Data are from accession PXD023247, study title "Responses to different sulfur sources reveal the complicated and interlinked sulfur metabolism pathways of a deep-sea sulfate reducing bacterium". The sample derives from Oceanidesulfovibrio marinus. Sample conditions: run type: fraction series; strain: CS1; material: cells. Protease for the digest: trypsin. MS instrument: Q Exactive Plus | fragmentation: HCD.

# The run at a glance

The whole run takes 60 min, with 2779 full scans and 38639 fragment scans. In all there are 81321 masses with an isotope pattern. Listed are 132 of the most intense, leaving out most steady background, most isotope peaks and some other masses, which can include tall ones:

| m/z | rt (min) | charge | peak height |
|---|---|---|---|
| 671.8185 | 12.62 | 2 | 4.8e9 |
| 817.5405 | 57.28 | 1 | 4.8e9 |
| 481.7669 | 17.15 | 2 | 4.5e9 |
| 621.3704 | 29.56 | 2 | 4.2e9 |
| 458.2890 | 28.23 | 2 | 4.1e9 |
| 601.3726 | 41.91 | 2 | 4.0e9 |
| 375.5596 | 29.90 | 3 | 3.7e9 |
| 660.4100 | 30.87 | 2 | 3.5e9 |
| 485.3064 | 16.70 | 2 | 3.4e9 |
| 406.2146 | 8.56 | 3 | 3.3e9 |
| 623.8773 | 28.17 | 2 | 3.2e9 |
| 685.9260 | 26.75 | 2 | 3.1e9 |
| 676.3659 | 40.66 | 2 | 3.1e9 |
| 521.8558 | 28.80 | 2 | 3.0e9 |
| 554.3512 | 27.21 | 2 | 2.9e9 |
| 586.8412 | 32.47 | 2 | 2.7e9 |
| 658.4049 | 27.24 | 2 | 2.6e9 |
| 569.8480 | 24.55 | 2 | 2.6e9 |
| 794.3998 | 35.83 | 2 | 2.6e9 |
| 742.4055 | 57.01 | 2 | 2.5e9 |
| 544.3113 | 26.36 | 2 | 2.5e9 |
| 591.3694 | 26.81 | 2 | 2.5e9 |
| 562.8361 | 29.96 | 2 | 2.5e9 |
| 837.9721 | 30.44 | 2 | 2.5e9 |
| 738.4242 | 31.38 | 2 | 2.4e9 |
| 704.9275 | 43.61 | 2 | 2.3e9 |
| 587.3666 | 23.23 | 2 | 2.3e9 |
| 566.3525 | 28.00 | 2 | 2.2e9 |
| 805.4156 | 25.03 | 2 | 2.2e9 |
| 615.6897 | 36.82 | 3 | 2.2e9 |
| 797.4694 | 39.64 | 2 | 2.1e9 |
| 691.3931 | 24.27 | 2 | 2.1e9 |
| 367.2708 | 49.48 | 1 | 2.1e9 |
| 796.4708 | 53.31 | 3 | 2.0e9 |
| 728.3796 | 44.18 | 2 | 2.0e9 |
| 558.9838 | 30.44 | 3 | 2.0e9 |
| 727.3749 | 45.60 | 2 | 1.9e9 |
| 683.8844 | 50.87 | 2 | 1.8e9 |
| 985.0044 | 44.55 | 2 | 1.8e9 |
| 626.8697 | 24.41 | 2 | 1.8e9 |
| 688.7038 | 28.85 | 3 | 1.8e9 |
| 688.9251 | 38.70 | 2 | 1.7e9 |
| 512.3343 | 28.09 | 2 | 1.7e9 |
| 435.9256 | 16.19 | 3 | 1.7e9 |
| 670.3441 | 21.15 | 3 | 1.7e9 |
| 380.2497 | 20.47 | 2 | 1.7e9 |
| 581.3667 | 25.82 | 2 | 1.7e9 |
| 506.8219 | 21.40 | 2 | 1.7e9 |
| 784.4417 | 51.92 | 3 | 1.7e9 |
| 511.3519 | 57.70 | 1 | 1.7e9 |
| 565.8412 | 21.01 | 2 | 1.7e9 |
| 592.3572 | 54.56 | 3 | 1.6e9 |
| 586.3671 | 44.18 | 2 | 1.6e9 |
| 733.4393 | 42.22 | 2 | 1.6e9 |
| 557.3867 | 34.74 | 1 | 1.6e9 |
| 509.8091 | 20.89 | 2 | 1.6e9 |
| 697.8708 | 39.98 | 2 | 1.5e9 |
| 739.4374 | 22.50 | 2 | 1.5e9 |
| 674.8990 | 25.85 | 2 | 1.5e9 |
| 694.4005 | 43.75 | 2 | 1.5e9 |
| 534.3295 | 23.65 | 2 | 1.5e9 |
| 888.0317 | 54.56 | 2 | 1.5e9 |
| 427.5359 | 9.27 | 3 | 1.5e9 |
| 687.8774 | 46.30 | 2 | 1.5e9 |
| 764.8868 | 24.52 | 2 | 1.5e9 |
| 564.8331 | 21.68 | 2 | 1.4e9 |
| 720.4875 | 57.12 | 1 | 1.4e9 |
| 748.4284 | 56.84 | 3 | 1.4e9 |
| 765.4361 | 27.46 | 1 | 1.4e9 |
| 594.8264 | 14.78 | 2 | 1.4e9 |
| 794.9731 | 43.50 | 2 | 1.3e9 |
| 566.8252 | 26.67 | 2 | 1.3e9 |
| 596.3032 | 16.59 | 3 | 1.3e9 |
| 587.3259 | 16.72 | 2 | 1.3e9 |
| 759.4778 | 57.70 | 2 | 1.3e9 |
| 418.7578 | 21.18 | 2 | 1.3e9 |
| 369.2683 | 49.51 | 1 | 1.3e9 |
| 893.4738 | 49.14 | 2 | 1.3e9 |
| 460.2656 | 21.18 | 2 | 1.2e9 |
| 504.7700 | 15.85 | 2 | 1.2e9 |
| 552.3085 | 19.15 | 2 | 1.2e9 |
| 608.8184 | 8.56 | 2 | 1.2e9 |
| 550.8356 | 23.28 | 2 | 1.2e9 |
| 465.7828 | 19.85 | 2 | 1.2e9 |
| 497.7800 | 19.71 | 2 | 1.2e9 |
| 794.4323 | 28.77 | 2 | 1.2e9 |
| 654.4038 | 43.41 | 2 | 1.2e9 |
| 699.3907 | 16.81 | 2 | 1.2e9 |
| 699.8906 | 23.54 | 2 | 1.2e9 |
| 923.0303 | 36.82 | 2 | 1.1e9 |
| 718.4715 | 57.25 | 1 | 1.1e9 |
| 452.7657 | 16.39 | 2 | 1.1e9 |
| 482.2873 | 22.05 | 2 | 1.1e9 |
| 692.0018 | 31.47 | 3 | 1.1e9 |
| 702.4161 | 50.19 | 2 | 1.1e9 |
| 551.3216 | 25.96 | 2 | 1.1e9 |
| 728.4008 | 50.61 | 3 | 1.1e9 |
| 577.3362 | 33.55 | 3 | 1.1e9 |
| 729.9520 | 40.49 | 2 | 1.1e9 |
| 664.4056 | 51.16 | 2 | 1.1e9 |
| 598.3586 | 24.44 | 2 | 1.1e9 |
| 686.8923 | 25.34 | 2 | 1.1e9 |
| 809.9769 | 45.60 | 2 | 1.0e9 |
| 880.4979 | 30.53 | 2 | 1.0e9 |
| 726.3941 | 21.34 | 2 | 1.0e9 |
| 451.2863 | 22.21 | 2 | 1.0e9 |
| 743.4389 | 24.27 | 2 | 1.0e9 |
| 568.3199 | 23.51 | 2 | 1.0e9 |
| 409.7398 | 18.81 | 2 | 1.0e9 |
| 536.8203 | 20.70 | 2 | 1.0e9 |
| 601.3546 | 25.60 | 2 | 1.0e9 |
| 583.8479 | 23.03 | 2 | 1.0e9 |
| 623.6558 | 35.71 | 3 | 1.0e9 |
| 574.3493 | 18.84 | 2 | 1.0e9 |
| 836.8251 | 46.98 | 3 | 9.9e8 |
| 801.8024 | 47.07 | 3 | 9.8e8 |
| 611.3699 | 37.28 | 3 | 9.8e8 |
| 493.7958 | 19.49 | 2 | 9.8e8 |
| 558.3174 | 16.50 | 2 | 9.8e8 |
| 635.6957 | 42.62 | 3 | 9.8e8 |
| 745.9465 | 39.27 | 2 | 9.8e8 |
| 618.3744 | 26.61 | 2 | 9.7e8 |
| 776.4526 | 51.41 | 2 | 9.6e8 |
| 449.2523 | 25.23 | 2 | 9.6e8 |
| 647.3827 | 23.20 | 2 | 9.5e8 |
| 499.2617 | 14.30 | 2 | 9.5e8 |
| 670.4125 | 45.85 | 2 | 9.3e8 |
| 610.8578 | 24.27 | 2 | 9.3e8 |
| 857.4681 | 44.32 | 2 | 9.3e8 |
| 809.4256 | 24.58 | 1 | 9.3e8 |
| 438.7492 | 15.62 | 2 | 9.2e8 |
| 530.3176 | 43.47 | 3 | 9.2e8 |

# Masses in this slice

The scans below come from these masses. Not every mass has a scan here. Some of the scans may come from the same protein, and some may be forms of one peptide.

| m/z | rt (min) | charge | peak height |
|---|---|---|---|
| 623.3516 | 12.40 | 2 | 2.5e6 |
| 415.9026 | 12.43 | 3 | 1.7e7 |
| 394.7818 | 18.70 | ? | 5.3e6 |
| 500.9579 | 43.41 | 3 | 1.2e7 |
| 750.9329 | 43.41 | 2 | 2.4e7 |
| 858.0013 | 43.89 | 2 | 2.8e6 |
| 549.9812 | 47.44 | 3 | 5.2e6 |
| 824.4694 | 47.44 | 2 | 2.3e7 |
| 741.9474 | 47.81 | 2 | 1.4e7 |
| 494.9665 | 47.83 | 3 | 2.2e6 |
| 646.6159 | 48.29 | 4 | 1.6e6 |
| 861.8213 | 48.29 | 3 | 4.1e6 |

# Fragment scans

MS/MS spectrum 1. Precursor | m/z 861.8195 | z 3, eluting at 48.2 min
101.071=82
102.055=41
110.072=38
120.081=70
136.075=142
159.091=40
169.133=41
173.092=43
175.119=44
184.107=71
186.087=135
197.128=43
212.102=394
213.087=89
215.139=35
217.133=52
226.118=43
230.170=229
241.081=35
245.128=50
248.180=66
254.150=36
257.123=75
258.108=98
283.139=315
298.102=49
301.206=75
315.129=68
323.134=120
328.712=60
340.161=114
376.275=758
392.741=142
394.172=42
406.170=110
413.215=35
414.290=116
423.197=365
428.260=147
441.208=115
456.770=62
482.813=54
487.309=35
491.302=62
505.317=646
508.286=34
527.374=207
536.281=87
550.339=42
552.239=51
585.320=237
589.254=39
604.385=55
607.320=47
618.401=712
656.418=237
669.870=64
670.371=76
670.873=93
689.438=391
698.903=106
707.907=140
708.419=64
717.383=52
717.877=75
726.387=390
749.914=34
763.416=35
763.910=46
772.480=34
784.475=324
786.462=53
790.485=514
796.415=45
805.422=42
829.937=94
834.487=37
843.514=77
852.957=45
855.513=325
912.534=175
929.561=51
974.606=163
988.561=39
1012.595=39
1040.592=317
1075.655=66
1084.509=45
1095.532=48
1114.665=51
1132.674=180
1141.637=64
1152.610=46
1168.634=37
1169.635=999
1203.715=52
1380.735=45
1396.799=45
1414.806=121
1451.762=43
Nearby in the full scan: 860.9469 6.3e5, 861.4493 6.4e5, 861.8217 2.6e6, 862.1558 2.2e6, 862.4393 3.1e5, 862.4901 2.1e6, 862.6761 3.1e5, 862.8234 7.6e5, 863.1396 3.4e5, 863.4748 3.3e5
Peak identities: y1 at 376.275; y2 at 505.317; y3 at 618.401; y4 at 689.438; y5 at 790.485; y7 at 974.606; y8 at 1075.655; y9 at 1132.674; y10 at 1203.715; y12 at 1414.806; y12^2 at 707.907; b1 at 301.206; b2 at 414.290; b3 at 527.374; b4 at 656.418; b5 at 784.475; b6 at 855.513; b7 at 912.534; b8 at 1040.592; b9 at 1169.635; b11 at 1380.735; b12 at 1451.762; y2-H2O at 487.309; y5-H2O at 772.480; y6-H2O at 843.514; y9-H2O at 1114.665; y12-H2O at 1396.799; y12-H2O^2 at 698.903; y13-H2O^2 at 763.416; y13-NH3^2 at 763.910; b9-NH3 at 1152.610; a8 at 1012.595; a9 at 1141.637; int AT at 173.092; int PN-CO at 184.107; int GQ at 186.087; int TI-H2O at 197.128; int PN at 212.102; int TI at 215.139; int QAG at 257.123; int EQ at 258.108; int PNA at 283.139; int GQE at 315.129; int PNAG at 340.161; int PNAGT at 441.208; immonium Q at 101.071; immonium E at 102.055; tag ion at 230.170
Best candidate: [+229.1629]-ALLEQAGQEPNAGTIATALEK[+229.1629] (99%)
From: histidine kinase (E8L03_16570, A0ABX6NIN4)

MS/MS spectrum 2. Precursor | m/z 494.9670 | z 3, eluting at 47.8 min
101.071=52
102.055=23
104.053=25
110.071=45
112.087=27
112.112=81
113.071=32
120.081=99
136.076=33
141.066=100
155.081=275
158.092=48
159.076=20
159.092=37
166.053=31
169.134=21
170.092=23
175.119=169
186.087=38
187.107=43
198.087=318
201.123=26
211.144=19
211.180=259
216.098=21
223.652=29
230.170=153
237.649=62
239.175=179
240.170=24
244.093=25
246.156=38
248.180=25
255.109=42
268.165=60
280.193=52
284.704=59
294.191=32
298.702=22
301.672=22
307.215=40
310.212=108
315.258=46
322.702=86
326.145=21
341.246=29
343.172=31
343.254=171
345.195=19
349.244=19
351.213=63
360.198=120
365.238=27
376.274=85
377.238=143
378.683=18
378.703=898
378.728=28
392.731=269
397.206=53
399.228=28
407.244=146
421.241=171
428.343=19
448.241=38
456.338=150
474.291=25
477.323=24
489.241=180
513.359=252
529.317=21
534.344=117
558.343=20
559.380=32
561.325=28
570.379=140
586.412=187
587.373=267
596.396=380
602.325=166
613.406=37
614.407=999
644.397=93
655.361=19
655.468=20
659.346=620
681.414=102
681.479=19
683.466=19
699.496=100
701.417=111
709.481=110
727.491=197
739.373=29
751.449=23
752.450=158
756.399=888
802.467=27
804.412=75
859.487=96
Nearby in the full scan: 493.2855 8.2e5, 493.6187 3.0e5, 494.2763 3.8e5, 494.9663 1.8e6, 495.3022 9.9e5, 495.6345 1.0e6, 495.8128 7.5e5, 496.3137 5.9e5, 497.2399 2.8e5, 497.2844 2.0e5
Peak identities: y1 at 175.119; y2 at 246.156; y3 at 360.198; y4 at 489.241; y5 at 602.325; y6 at 659.346; y7 at 756.399; y7^2 at 378.703; b1 at 343.254; b2 at 456.338; b3 at 513.359; b4 at 614.407; b5 at 727.491; y1-NH3 at 158.092; y3-NH3 at 343.172; y7-NH3 at 739.373; b4-H2O at 596.396; b5-H2O at 709.481; a1 at 315.258; a2 at 428.343; a4 at 586.412; a5 at 699.496; int GT-H2O at 141.066; int PG at 155.081; int GT at 159.076; int NA at 186.087; int IP at 211.144; int EN-CO at 216.098; int EN at 244.093; int IPG at 268.165; int PGLE at 397.206; immonium E at 102.055; immonium R-NH3 at 112.087; tag ion at 230.170
Best candidate: [+229.1629]-LLGTIPGLENAR (99%)
From: tRNA uridine 5-carboxymethylaminomethyl modification enzyme MnmG (mnmG, A0ABX6NBS9)

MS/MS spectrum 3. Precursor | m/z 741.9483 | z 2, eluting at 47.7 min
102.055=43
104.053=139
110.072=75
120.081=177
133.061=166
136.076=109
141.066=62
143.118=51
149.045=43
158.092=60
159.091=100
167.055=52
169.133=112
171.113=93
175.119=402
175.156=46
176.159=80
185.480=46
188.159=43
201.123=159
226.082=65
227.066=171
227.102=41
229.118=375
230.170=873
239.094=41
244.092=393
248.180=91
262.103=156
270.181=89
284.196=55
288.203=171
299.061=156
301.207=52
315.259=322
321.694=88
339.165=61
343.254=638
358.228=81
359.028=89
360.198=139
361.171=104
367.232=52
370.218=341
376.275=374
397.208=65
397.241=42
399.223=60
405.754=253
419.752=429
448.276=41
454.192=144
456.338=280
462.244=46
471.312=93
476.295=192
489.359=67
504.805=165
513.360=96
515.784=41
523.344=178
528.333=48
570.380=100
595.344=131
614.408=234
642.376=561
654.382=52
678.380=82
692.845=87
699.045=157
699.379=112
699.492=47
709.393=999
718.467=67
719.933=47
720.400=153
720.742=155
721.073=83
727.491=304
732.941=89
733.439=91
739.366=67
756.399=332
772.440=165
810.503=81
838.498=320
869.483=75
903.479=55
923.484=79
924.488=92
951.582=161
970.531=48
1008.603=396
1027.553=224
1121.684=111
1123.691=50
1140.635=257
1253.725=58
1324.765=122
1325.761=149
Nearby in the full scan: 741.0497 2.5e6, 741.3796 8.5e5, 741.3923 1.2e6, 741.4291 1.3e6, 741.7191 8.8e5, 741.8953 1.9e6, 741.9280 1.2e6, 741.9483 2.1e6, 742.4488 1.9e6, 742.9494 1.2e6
Same neutral mass as scan 2, in a different charge state and at about the same time. Shared peaks include that scan's b1, b2, b3, b4, b5, y1, y3 and y7.
Peak identities: y1 at 175.119; y3 at 360.198; y7 at 756.399; y8 at 869.483; y9 at 970.531; y10 at 1027.553; y11 at 1140.635; b1 at 343.254; b2 at 456.338; b3 at 513.360; b4 at 614.408; b5 at 727.491; b9 at 1123.691; y1-NH3 at 158.092; y7-NH3 at 739.366; a1 at 315.259; a5 at 699.492; p-H2O^2 at 732.941; int PGLE at 397.208; immonium E at 102.055; tag ion at 230.170; p-H2O^2 13C at 733.439
Best candidate: [+229.1629]-LLGTIPGLENAR (99%)
From: tRNA uridine 5-carboxymethylaminomethyl modification enzyme MnmG (mnmG, A0ABX6NBS9)

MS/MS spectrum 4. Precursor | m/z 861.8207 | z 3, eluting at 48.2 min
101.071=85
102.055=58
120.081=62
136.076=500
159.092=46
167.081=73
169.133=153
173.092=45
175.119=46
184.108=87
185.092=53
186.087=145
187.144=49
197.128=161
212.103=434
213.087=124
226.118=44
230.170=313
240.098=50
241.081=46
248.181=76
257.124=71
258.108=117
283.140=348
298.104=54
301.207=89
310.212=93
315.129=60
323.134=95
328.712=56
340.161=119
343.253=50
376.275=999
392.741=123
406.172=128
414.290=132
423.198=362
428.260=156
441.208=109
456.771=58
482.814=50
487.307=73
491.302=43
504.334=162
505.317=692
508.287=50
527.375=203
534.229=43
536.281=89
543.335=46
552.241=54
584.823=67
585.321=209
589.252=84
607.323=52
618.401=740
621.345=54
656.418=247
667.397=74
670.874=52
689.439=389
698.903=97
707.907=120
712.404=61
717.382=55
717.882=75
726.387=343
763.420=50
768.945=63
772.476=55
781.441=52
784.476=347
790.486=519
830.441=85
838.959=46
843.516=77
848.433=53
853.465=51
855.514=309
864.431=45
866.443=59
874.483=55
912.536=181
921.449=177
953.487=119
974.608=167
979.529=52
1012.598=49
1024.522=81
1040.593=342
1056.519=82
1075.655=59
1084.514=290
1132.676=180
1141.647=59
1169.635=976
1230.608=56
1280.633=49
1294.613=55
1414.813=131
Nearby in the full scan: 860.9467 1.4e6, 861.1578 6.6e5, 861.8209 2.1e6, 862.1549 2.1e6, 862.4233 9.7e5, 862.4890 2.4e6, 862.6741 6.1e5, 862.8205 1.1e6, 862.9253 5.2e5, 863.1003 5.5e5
The same precursor as scan 1 and at about the same time. The peaks in common include scan 1's y3, y4, y5, y7, y8, y9, y12 and y12^2.
Peak identities: y1 at 376.275; y2 at 505.317; y3 at 618.401; y4 at 689.439; y5 at 790.486; y7 at 974.608; y8 at 1075.655; y9 at 1132.676; y12 at 1414.813; y12^2 at 707.907; b1 at 301.207; b2 at 414.290; b3 at 527.375; b4 at 656.418; b5 at 784.476; b6 at 855.514; b7 at 912.536; b8 at 1040.593; b9 at 1169.635; y2-H2O at 487.307; y5-H2O at 772.476; y6-H2O at 843.516; y12-H2O^2 at 698.903; y13-H2O^2 at 763.420; a8 at 1012.598; a9 at 1141.647; int AT at 173.092; int PN-CO at 184.108; int GQ at 186.087; int PN at 212.103; int EQ-H2O at 240.098; int QAG at 257.124; int EQ at 258.108; int PNA at 283.140; int GQE at 315.129; int PNAG at 340.161; int PNAGT at 441.208; immonium Q at 101.071; immonium E at 102.055; tag ion at 230.170
Best candidate: [+229.1629]-ALLEQAGQEPNAGTIATALEK[+229.1629] (99%)
From: histidine kinase (E8L03_16570, A0ABX6NIN4)
Likely interfering peptide: [+229.1629]-IYDQDGYPVLVSYGQSGMGYAGDNYQK[+229.1629] (4+, m/z 862.42): y2 at 504.334; b3 at 621.345; y3 at 667.397; y4 at 781.441; b5 at 864.431; b6 at 921.449; y6 at 953.487; y7 at 1024.522; b7 at 1084.514; b9 at 1280.633

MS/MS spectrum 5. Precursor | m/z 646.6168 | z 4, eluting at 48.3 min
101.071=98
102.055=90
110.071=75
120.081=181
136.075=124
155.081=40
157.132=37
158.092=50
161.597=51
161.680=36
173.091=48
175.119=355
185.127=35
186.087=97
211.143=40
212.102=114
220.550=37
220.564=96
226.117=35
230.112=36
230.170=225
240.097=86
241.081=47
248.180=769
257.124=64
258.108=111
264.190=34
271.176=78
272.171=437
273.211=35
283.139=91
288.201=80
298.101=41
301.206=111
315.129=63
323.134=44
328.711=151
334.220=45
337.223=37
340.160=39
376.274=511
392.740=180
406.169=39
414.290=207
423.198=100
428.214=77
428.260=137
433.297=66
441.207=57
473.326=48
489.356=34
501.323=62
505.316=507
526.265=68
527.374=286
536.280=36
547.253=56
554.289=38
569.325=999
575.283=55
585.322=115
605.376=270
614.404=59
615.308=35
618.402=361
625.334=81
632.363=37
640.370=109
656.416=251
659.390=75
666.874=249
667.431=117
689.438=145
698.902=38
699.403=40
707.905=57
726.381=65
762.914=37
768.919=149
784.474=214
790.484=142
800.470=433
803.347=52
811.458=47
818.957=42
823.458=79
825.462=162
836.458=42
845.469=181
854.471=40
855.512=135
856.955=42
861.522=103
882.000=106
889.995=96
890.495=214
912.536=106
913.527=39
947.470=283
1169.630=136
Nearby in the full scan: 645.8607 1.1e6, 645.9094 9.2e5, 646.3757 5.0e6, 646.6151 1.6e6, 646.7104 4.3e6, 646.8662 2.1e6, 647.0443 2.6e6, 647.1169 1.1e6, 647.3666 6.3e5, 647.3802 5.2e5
Same neutral mass as scan 1, in a different charge state and at about the same time. Recurring here: that scan's b7, b9, y1, y2, y3, y4, y5 and y12^2.
Peak identities: y1 at 376.274; y2 at 505.316; y3 at 618.402; y4 at 689.438; y5 at 790.484; y6 at 861.522; y12^2 at 707.905; y14^2 at 836.458; b1 at 301.206; b2 at 414.290; b3 at 527.374; b4 at 656.416; b5 at 784.474; b6 at 855.512; b7 at 912.536; b9 at 1169.630; y12-H2O^2 at 698.902; a1 at 273.211; int AGT-H2O at 212.102; int AGT at 230.112; int QAG at 257.124; int PNA at 283.139; int GQE at 315.129; int PNAG at 340.160; int PNAGT at 441.207; int PNAGTI at 554.289; immonium Q at 101.071; immonium E at 102.055; tag ion at 230.170; y12-H2O^2 13C at 699.403
Best candidate: [+229.1629]-ALLEQAGQEPNAGTIATALEK[+229.1629] (99%)
From: histidine kinase (E8L03_16570, A0ABX6NIN4)

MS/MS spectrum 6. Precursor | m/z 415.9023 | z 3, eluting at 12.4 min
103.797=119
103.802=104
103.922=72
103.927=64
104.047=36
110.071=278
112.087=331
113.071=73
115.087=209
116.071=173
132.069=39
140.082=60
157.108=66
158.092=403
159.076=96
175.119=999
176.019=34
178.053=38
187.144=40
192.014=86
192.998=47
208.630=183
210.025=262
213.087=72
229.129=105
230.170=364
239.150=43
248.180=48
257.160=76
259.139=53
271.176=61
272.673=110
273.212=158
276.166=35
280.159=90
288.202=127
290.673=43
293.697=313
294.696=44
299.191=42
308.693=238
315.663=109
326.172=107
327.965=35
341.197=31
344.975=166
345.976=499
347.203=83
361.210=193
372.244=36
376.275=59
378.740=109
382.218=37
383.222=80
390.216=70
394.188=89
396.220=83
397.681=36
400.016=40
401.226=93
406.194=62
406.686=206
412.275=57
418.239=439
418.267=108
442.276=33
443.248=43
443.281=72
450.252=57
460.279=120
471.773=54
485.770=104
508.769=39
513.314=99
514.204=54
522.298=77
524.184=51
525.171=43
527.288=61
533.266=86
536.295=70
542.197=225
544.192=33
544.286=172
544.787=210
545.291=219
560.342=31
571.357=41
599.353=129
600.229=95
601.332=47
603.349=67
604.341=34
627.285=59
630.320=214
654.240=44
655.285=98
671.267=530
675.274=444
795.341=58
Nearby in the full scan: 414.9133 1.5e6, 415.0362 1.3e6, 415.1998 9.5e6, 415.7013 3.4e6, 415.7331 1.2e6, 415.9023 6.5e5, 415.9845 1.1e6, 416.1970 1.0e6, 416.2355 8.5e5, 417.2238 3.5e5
Peak identities: y1 at 175.119; y2 at 276.166; y3 at 347.203; y4 at 418.239; y5 at 533.266; y6 at 630.320; y6^2 at 315.663; y8^2 at 443.248; b1 at 361.210; b2 at 460.279; b3^2 at 308.693; b6^2 at 450.252; b7^2 at 485.770; b8^2 at 536.295; y1-H2O at 157.108; y1-NH3 at 158.092; y2-NH3 at 259.139; b3-NH3 at 599.353; b8-H2O^2 at 527.288; immonium R-NH3 at 112.087; tag ion at 230.170
Best candidate: [+229.1629]-MVRPDAATR (99%)
From: tRNA uridine 5-carboxymethylaminomethyl modification enzyme MnmG (mnmG, A0ABX6NBS9)

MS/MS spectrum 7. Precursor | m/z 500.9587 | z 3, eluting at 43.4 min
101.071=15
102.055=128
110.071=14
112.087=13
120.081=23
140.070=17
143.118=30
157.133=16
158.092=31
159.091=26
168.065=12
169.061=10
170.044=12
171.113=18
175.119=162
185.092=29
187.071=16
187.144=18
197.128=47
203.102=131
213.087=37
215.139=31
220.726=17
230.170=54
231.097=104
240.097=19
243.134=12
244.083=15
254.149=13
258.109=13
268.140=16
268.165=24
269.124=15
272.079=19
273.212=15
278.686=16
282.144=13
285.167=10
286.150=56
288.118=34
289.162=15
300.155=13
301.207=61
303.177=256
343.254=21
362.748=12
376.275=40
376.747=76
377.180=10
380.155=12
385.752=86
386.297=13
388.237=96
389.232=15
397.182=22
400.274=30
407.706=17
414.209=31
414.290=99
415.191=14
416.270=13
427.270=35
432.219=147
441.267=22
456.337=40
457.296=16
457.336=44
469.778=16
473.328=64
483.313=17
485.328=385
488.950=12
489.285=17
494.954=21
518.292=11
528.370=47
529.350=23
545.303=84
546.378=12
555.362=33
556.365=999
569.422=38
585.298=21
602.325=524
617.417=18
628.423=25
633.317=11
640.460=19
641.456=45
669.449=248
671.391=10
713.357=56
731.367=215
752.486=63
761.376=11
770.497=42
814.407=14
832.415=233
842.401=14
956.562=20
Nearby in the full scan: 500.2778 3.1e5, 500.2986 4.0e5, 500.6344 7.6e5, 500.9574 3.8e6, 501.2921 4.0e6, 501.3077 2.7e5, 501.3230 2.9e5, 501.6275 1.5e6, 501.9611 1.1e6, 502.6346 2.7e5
Peak identities: y1 at 175.119; y2 at 303.177; y3 at 432.219; y4 at 545.303; y5 at 602.325; y6 at 731.367; y7 at 832.415; b1 at 301.207; b2 at 414.290; b3 at 485.328; b4 at 556.365; b5 at 669.449; b6 at 770.497; b8 at 956.562; y1-NH3 at 158.092; y2-H2O at 285.167; y2-NH3 at 286.150; y3-H2O at 414.209; y3-NH3 at 415.191; y5-NH3 at 585.298; y6-H2O at 713.357; y7-H2O at 814.407; y7-H2O^2 at 407.706; b6-H2O at 752.486; a1 at 273.212; a2 at 386.297; a3 at 457.336; a4 at 528.370; a5 at 641.456; p-H2O^3 at 494.954; int GL-CO at 143.118; int EG-H2O at 169.061; int GL at 171.113; int EG at 187.071; int IT-CO at 187.144; int IT-H2O at 197.128; int TE-CO at 203.102; int TE-H2O at 213.087; int IT at 215.139; int TE at 231.097; int EQ-H2O at 240.097; int LE at 243.134; int EQ at 258.109; int EGL-H2O at 282.144; int TEG at 288.118; int EGL at 300.155; immonium Q at 101.071; immonium E at 102.055; immonium R-NH3 at 112.087; tag ion at 230.170
Best candidate: [+229.1629]-ALAAITEGLEQR (99%)
From: tRNA uridine 5-carboxymethylaminomethyl modification enzyme MnmG (mnmG, A0ABX6NBS9)

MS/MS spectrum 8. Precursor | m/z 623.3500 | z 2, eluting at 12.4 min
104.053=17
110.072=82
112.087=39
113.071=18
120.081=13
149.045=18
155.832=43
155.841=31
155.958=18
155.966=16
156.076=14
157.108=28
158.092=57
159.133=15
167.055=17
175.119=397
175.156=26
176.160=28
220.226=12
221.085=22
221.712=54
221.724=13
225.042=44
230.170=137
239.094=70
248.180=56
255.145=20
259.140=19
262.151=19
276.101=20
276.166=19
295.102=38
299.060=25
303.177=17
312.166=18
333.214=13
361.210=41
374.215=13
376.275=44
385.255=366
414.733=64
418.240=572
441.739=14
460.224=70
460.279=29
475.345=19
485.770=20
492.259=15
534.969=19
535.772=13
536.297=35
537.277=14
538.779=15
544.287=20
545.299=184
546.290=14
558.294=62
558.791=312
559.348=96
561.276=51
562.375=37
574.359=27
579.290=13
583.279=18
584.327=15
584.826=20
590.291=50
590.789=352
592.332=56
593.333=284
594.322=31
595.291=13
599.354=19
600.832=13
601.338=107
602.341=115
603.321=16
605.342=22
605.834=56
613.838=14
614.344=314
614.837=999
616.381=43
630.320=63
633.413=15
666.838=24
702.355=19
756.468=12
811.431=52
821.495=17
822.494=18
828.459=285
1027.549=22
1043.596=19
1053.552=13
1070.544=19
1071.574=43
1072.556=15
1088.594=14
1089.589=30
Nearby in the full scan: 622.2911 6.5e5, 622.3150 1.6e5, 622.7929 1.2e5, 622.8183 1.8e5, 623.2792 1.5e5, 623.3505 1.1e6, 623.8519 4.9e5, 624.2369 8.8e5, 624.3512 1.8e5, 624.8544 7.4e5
The same neutral mass as scan 6, at another charge and at about the same time. Recurring here: scan 6's b1, b2, b7^2, b8^2, y1, y2, y4 and y6.
Peak identities: y1 at 175.119; y2 at 276.166; y4 at 418.240; y6 at 630.320; b1 at 361.210; b2 at 460.279; b3 at 616.381; b5 at 828.459; b5^2 at 414.733; b7^2 at 485.770; b8 at 1071.574; b8^2 at 536.297; y1-H2O at 157.108; y1-NH3 at 158.092; y2-NH3 at 259.140; b3-NH3 at 599.354; b5-NH3 at 811.431; b6-NH3^2 at 441.739; a1 at 333.214; p-H2O^2 at 614.344; p-NH3^2 at 614.837; immonium M at 104.053; immonium R-NH3 at 112.087; tag ion at 230.170
Best candidate: [+229.1629]-MVRPDAATR (95%)
From: tRNA uridine 5-carboxymethylaminomethyl modification enzyme MnmG (mnmG, A0ABX6NBS9)

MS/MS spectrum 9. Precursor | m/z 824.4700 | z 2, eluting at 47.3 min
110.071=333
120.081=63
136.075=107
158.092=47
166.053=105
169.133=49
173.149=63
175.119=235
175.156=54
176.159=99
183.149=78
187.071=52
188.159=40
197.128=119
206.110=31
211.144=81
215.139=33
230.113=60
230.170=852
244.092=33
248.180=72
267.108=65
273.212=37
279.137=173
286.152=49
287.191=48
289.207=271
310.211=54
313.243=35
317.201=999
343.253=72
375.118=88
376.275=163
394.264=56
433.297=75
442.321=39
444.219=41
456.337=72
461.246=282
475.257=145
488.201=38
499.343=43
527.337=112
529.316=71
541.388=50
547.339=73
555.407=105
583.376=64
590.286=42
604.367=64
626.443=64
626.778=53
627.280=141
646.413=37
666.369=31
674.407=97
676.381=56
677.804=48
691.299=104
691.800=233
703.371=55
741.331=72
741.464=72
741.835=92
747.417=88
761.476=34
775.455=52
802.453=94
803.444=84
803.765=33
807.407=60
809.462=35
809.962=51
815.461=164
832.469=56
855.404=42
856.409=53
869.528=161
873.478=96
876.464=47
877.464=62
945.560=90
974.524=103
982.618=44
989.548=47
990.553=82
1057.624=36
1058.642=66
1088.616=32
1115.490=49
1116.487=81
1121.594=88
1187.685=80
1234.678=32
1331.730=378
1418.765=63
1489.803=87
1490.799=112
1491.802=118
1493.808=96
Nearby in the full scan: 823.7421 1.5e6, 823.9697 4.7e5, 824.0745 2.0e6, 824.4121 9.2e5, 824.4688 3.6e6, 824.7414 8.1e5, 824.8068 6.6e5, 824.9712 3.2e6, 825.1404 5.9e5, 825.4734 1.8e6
Peak identities: y1 at 175.119; y5 at 461.246; y6 at 590.286; y7 at 703.371; y9 at 873.478; y10 at 974.524; y11 at 1121.594; y12 at 1234.678; y13 at 1331.730; y13^2 at 666.369; b1 at 317.201; b3 at 527.337; b4 at 674.407; b5 at 775.455; b6 at 832.469; b7 at 945.560; b8 at 1058.642; b9 at 1187.685; y1-NH3 at 158.092; y3-NH3 at 286.152; y5-NH3 at 444.219; a1 at 289.207; a3 at 499.343; a4 at 646.413; p-H2O^2 at 815.461; int TGA at 230.113; immonium F at 120.081; tag ion at 230.170
Best candidate: [+229.1629]-SPLFTGIIEGTGAR (99%)
From: tRNA uridine 5-carboxymethylaminomethyl modification enzyme MnmG (mnmG, A0ABX6NBS9)
Likely interfering peptide: [+229.1629]-AYFEDMEHEVLEAENGK[+229.1629] (3+, m/z 823.74): y1 at 376.275; y2 at 433.297; y3 at 547.339; y4 at 676.381; y5 at 747.417; b5 at 855.404; y6 at 876.464; y7 at 989.548; y8 at 1088.616; b7 at 1115.490

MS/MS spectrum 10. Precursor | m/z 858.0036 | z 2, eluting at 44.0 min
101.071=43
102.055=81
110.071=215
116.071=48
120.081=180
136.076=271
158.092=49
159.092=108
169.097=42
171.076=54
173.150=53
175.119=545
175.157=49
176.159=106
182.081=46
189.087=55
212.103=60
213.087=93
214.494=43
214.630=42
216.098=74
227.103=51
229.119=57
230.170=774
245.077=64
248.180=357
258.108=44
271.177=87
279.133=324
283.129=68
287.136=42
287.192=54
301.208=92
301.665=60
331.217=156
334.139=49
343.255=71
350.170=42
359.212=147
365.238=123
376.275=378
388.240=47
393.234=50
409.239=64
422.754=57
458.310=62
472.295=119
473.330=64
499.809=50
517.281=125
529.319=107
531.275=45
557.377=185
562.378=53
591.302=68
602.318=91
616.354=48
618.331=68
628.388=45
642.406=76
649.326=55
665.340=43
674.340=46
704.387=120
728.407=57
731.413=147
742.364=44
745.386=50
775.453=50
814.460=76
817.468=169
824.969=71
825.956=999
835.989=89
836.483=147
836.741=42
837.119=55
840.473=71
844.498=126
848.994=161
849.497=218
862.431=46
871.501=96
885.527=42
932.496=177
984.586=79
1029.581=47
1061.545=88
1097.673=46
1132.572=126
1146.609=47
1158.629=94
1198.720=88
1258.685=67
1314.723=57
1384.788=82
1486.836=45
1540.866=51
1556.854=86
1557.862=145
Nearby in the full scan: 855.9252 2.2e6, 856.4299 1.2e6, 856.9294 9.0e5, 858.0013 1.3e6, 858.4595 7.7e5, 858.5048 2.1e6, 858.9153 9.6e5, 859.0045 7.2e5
Peak identities: y1 at 175.119; y4 at 458.310; y5 at 557.377; y8 at 871.501; y9 at 984.586; y10 at 1097.673; y11 at 1198.720; y13 at 1384.788; b1 at 331.217; b2 at 388.240; b3 at 517.281; b4 at 618.331; b5 at 731.413; b6 at 844.498; b8 at 1029.581; b9 at 1158.629; b11 at 1314.723; b13 at 1540.866; y1-NH3 at 158.092; y2-NH3 at 271.177; p-H2O^2 at 848.994; p-NH3^2 at 849.497; immonium Q at 101.071; immonium E at 102.055; tag ion at 230.170
Best candidate: [+229.1629]-TGETLLGQEVGIIR (99%)
From: histidine kinase (E8L03_16570, A0ABX6NIN4)

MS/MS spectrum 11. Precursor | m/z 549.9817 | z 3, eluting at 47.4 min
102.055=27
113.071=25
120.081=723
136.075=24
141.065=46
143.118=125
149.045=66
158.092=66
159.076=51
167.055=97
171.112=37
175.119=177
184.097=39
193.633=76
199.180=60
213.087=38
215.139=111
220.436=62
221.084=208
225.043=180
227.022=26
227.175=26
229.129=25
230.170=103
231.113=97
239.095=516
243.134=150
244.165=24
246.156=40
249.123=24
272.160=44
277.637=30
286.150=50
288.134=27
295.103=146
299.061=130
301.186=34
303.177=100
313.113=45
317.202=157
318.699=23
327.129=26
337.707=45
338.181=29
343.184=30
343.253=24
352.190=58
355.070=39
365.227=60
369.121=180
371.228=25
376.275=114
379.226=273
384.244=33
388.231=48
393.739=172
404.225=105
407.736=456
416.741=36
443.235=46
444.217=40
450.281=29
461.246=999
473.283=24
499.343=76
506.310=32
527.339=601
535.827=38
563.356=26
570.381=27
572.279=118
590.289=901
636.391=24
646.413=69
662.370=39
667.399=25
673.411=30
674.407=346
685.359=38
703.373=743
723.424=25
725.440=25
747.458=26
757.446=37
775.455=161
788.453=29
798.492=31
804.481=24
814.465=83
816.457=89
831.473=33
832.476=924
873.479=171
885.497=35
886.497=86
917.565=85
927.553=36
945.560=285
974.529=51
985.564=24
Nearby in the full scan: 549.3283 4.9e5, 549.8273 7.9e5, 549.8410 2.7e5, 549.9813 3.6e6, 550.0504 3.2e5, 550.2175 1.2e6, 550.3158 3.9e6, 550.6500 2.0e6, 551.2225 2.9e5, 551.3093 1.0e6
Same neutral mass as scan 9, at another charge and at about the same time. Recurring here: that scan's b6, b7, y1, y5, y6, y7, y9 and y10.
Peak identities: y1 at 175.119; y2 at 246.156; y3 at 303.177; y4 at 404.225; y5 at 461.246; y6 at 590.289; y7 at 703.373; y7^2 at 352.190; y8 at 816.457; y9 at 873.479; y10 at 974.529; b1 at 317.202; b3 at 527.339; b4 at 674.407; b5 at 775.455; b6 at 832.476; b7 at 945.560; y1-NH3 at 158.092; y2-NH3 at 229.129; y3-NH3 at 286.150; y5-H2O at 443.235; y5-NH3 at 444.217; y6-H2O at 572.279; y7-H2O at 685.359; y7-H2O^2 at 343.184; b5-H2O at 757.446; b6-H2O at 814.465; b7-H2O at 927.553; a3 at 499.343; a4 at 646.413; a5 at 747.458; a6 at 804.481; a7 at 917.565; int TG-H2O at 141.065; int GI-CO at 143.118; int TG at 159.076; int GI at 171.112; int II-CO at 199.180; int IE-CO at 215.139; int II at 227.175; int FT-H2O at 231.113; int IE at 243.134; int FT at 249.123; int TGI at 272.160; immonium E at 102.055; immonium F at 120.081; tag ion at 230.170
Best candidate: [+229.1629]-SPLFTGIIEGTGAR (99%)
From: tRNA uridine 5-carboxymethylaminomethyl modification enzyme MnmG (mnmG, A0ABX6NBS9)

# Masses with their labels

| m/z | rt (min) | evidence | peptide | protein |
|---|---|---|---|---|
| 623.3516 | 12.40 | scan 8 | [+229.1629]-MVRPDAATR | mnmG |
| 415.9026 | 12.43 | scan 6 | [+229.1629]-MVRPDAATR | mnmG |
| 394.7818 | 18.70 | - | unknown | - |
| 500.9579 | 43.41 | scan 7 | [+229.1629]-ALAAITEGLEQR | mnmG |
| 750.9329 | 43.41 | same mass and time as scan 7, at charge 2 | [+229.1629]-ALAAITEGLEQR | mnmG |
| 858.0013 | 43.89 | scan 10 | [+229.1629]-TGETLLGQEVGIIR | histidine kinase (A0ABX6NIN4) |
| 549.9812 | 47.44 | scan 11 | [+229.1629]-SPLFTGIIEGTGAR | mnmG |
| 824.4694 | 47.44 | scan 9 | [+229.1629]-SPLFTGIIEGTGAR | mnmG |
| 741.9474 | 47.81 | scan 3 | [+229.1629]-LLGTIPGLENAR | mnmG |
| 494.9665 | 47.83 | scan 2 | [+229.1629]-LLGTIPGLENAR | mnmG |
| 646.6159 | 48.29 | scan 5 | [+229.1629]-ALLEQAGQEPNAGTIATALEK[+229.1629] | histidine kinase (A0ABX6NIN4) |
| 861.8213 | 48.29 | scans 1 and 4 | [+229.1629]-ALLEQAGQEPNAGTIATALEK[+229.1629] | histidine kinase (A0ABX6NIN4) |

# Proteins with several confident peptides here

- Scans 1, 4, 5 and 10: 2 peptides of histidine kinase (E8L03_16570, A0ABX6NIN4). These scans cover residues 70-90 and 237-250 of its 903 residues.
- Scans 2, 3, 6, 7, 8, 9 and 11: 4 peptides of tRNA uridine 5-carboxymethylaminomethyl modification enzyme MnmG (mnmG, A0ABX6NBS9). These scans cover residues 263-276, 325-336 and 473-493 of its 634 residues.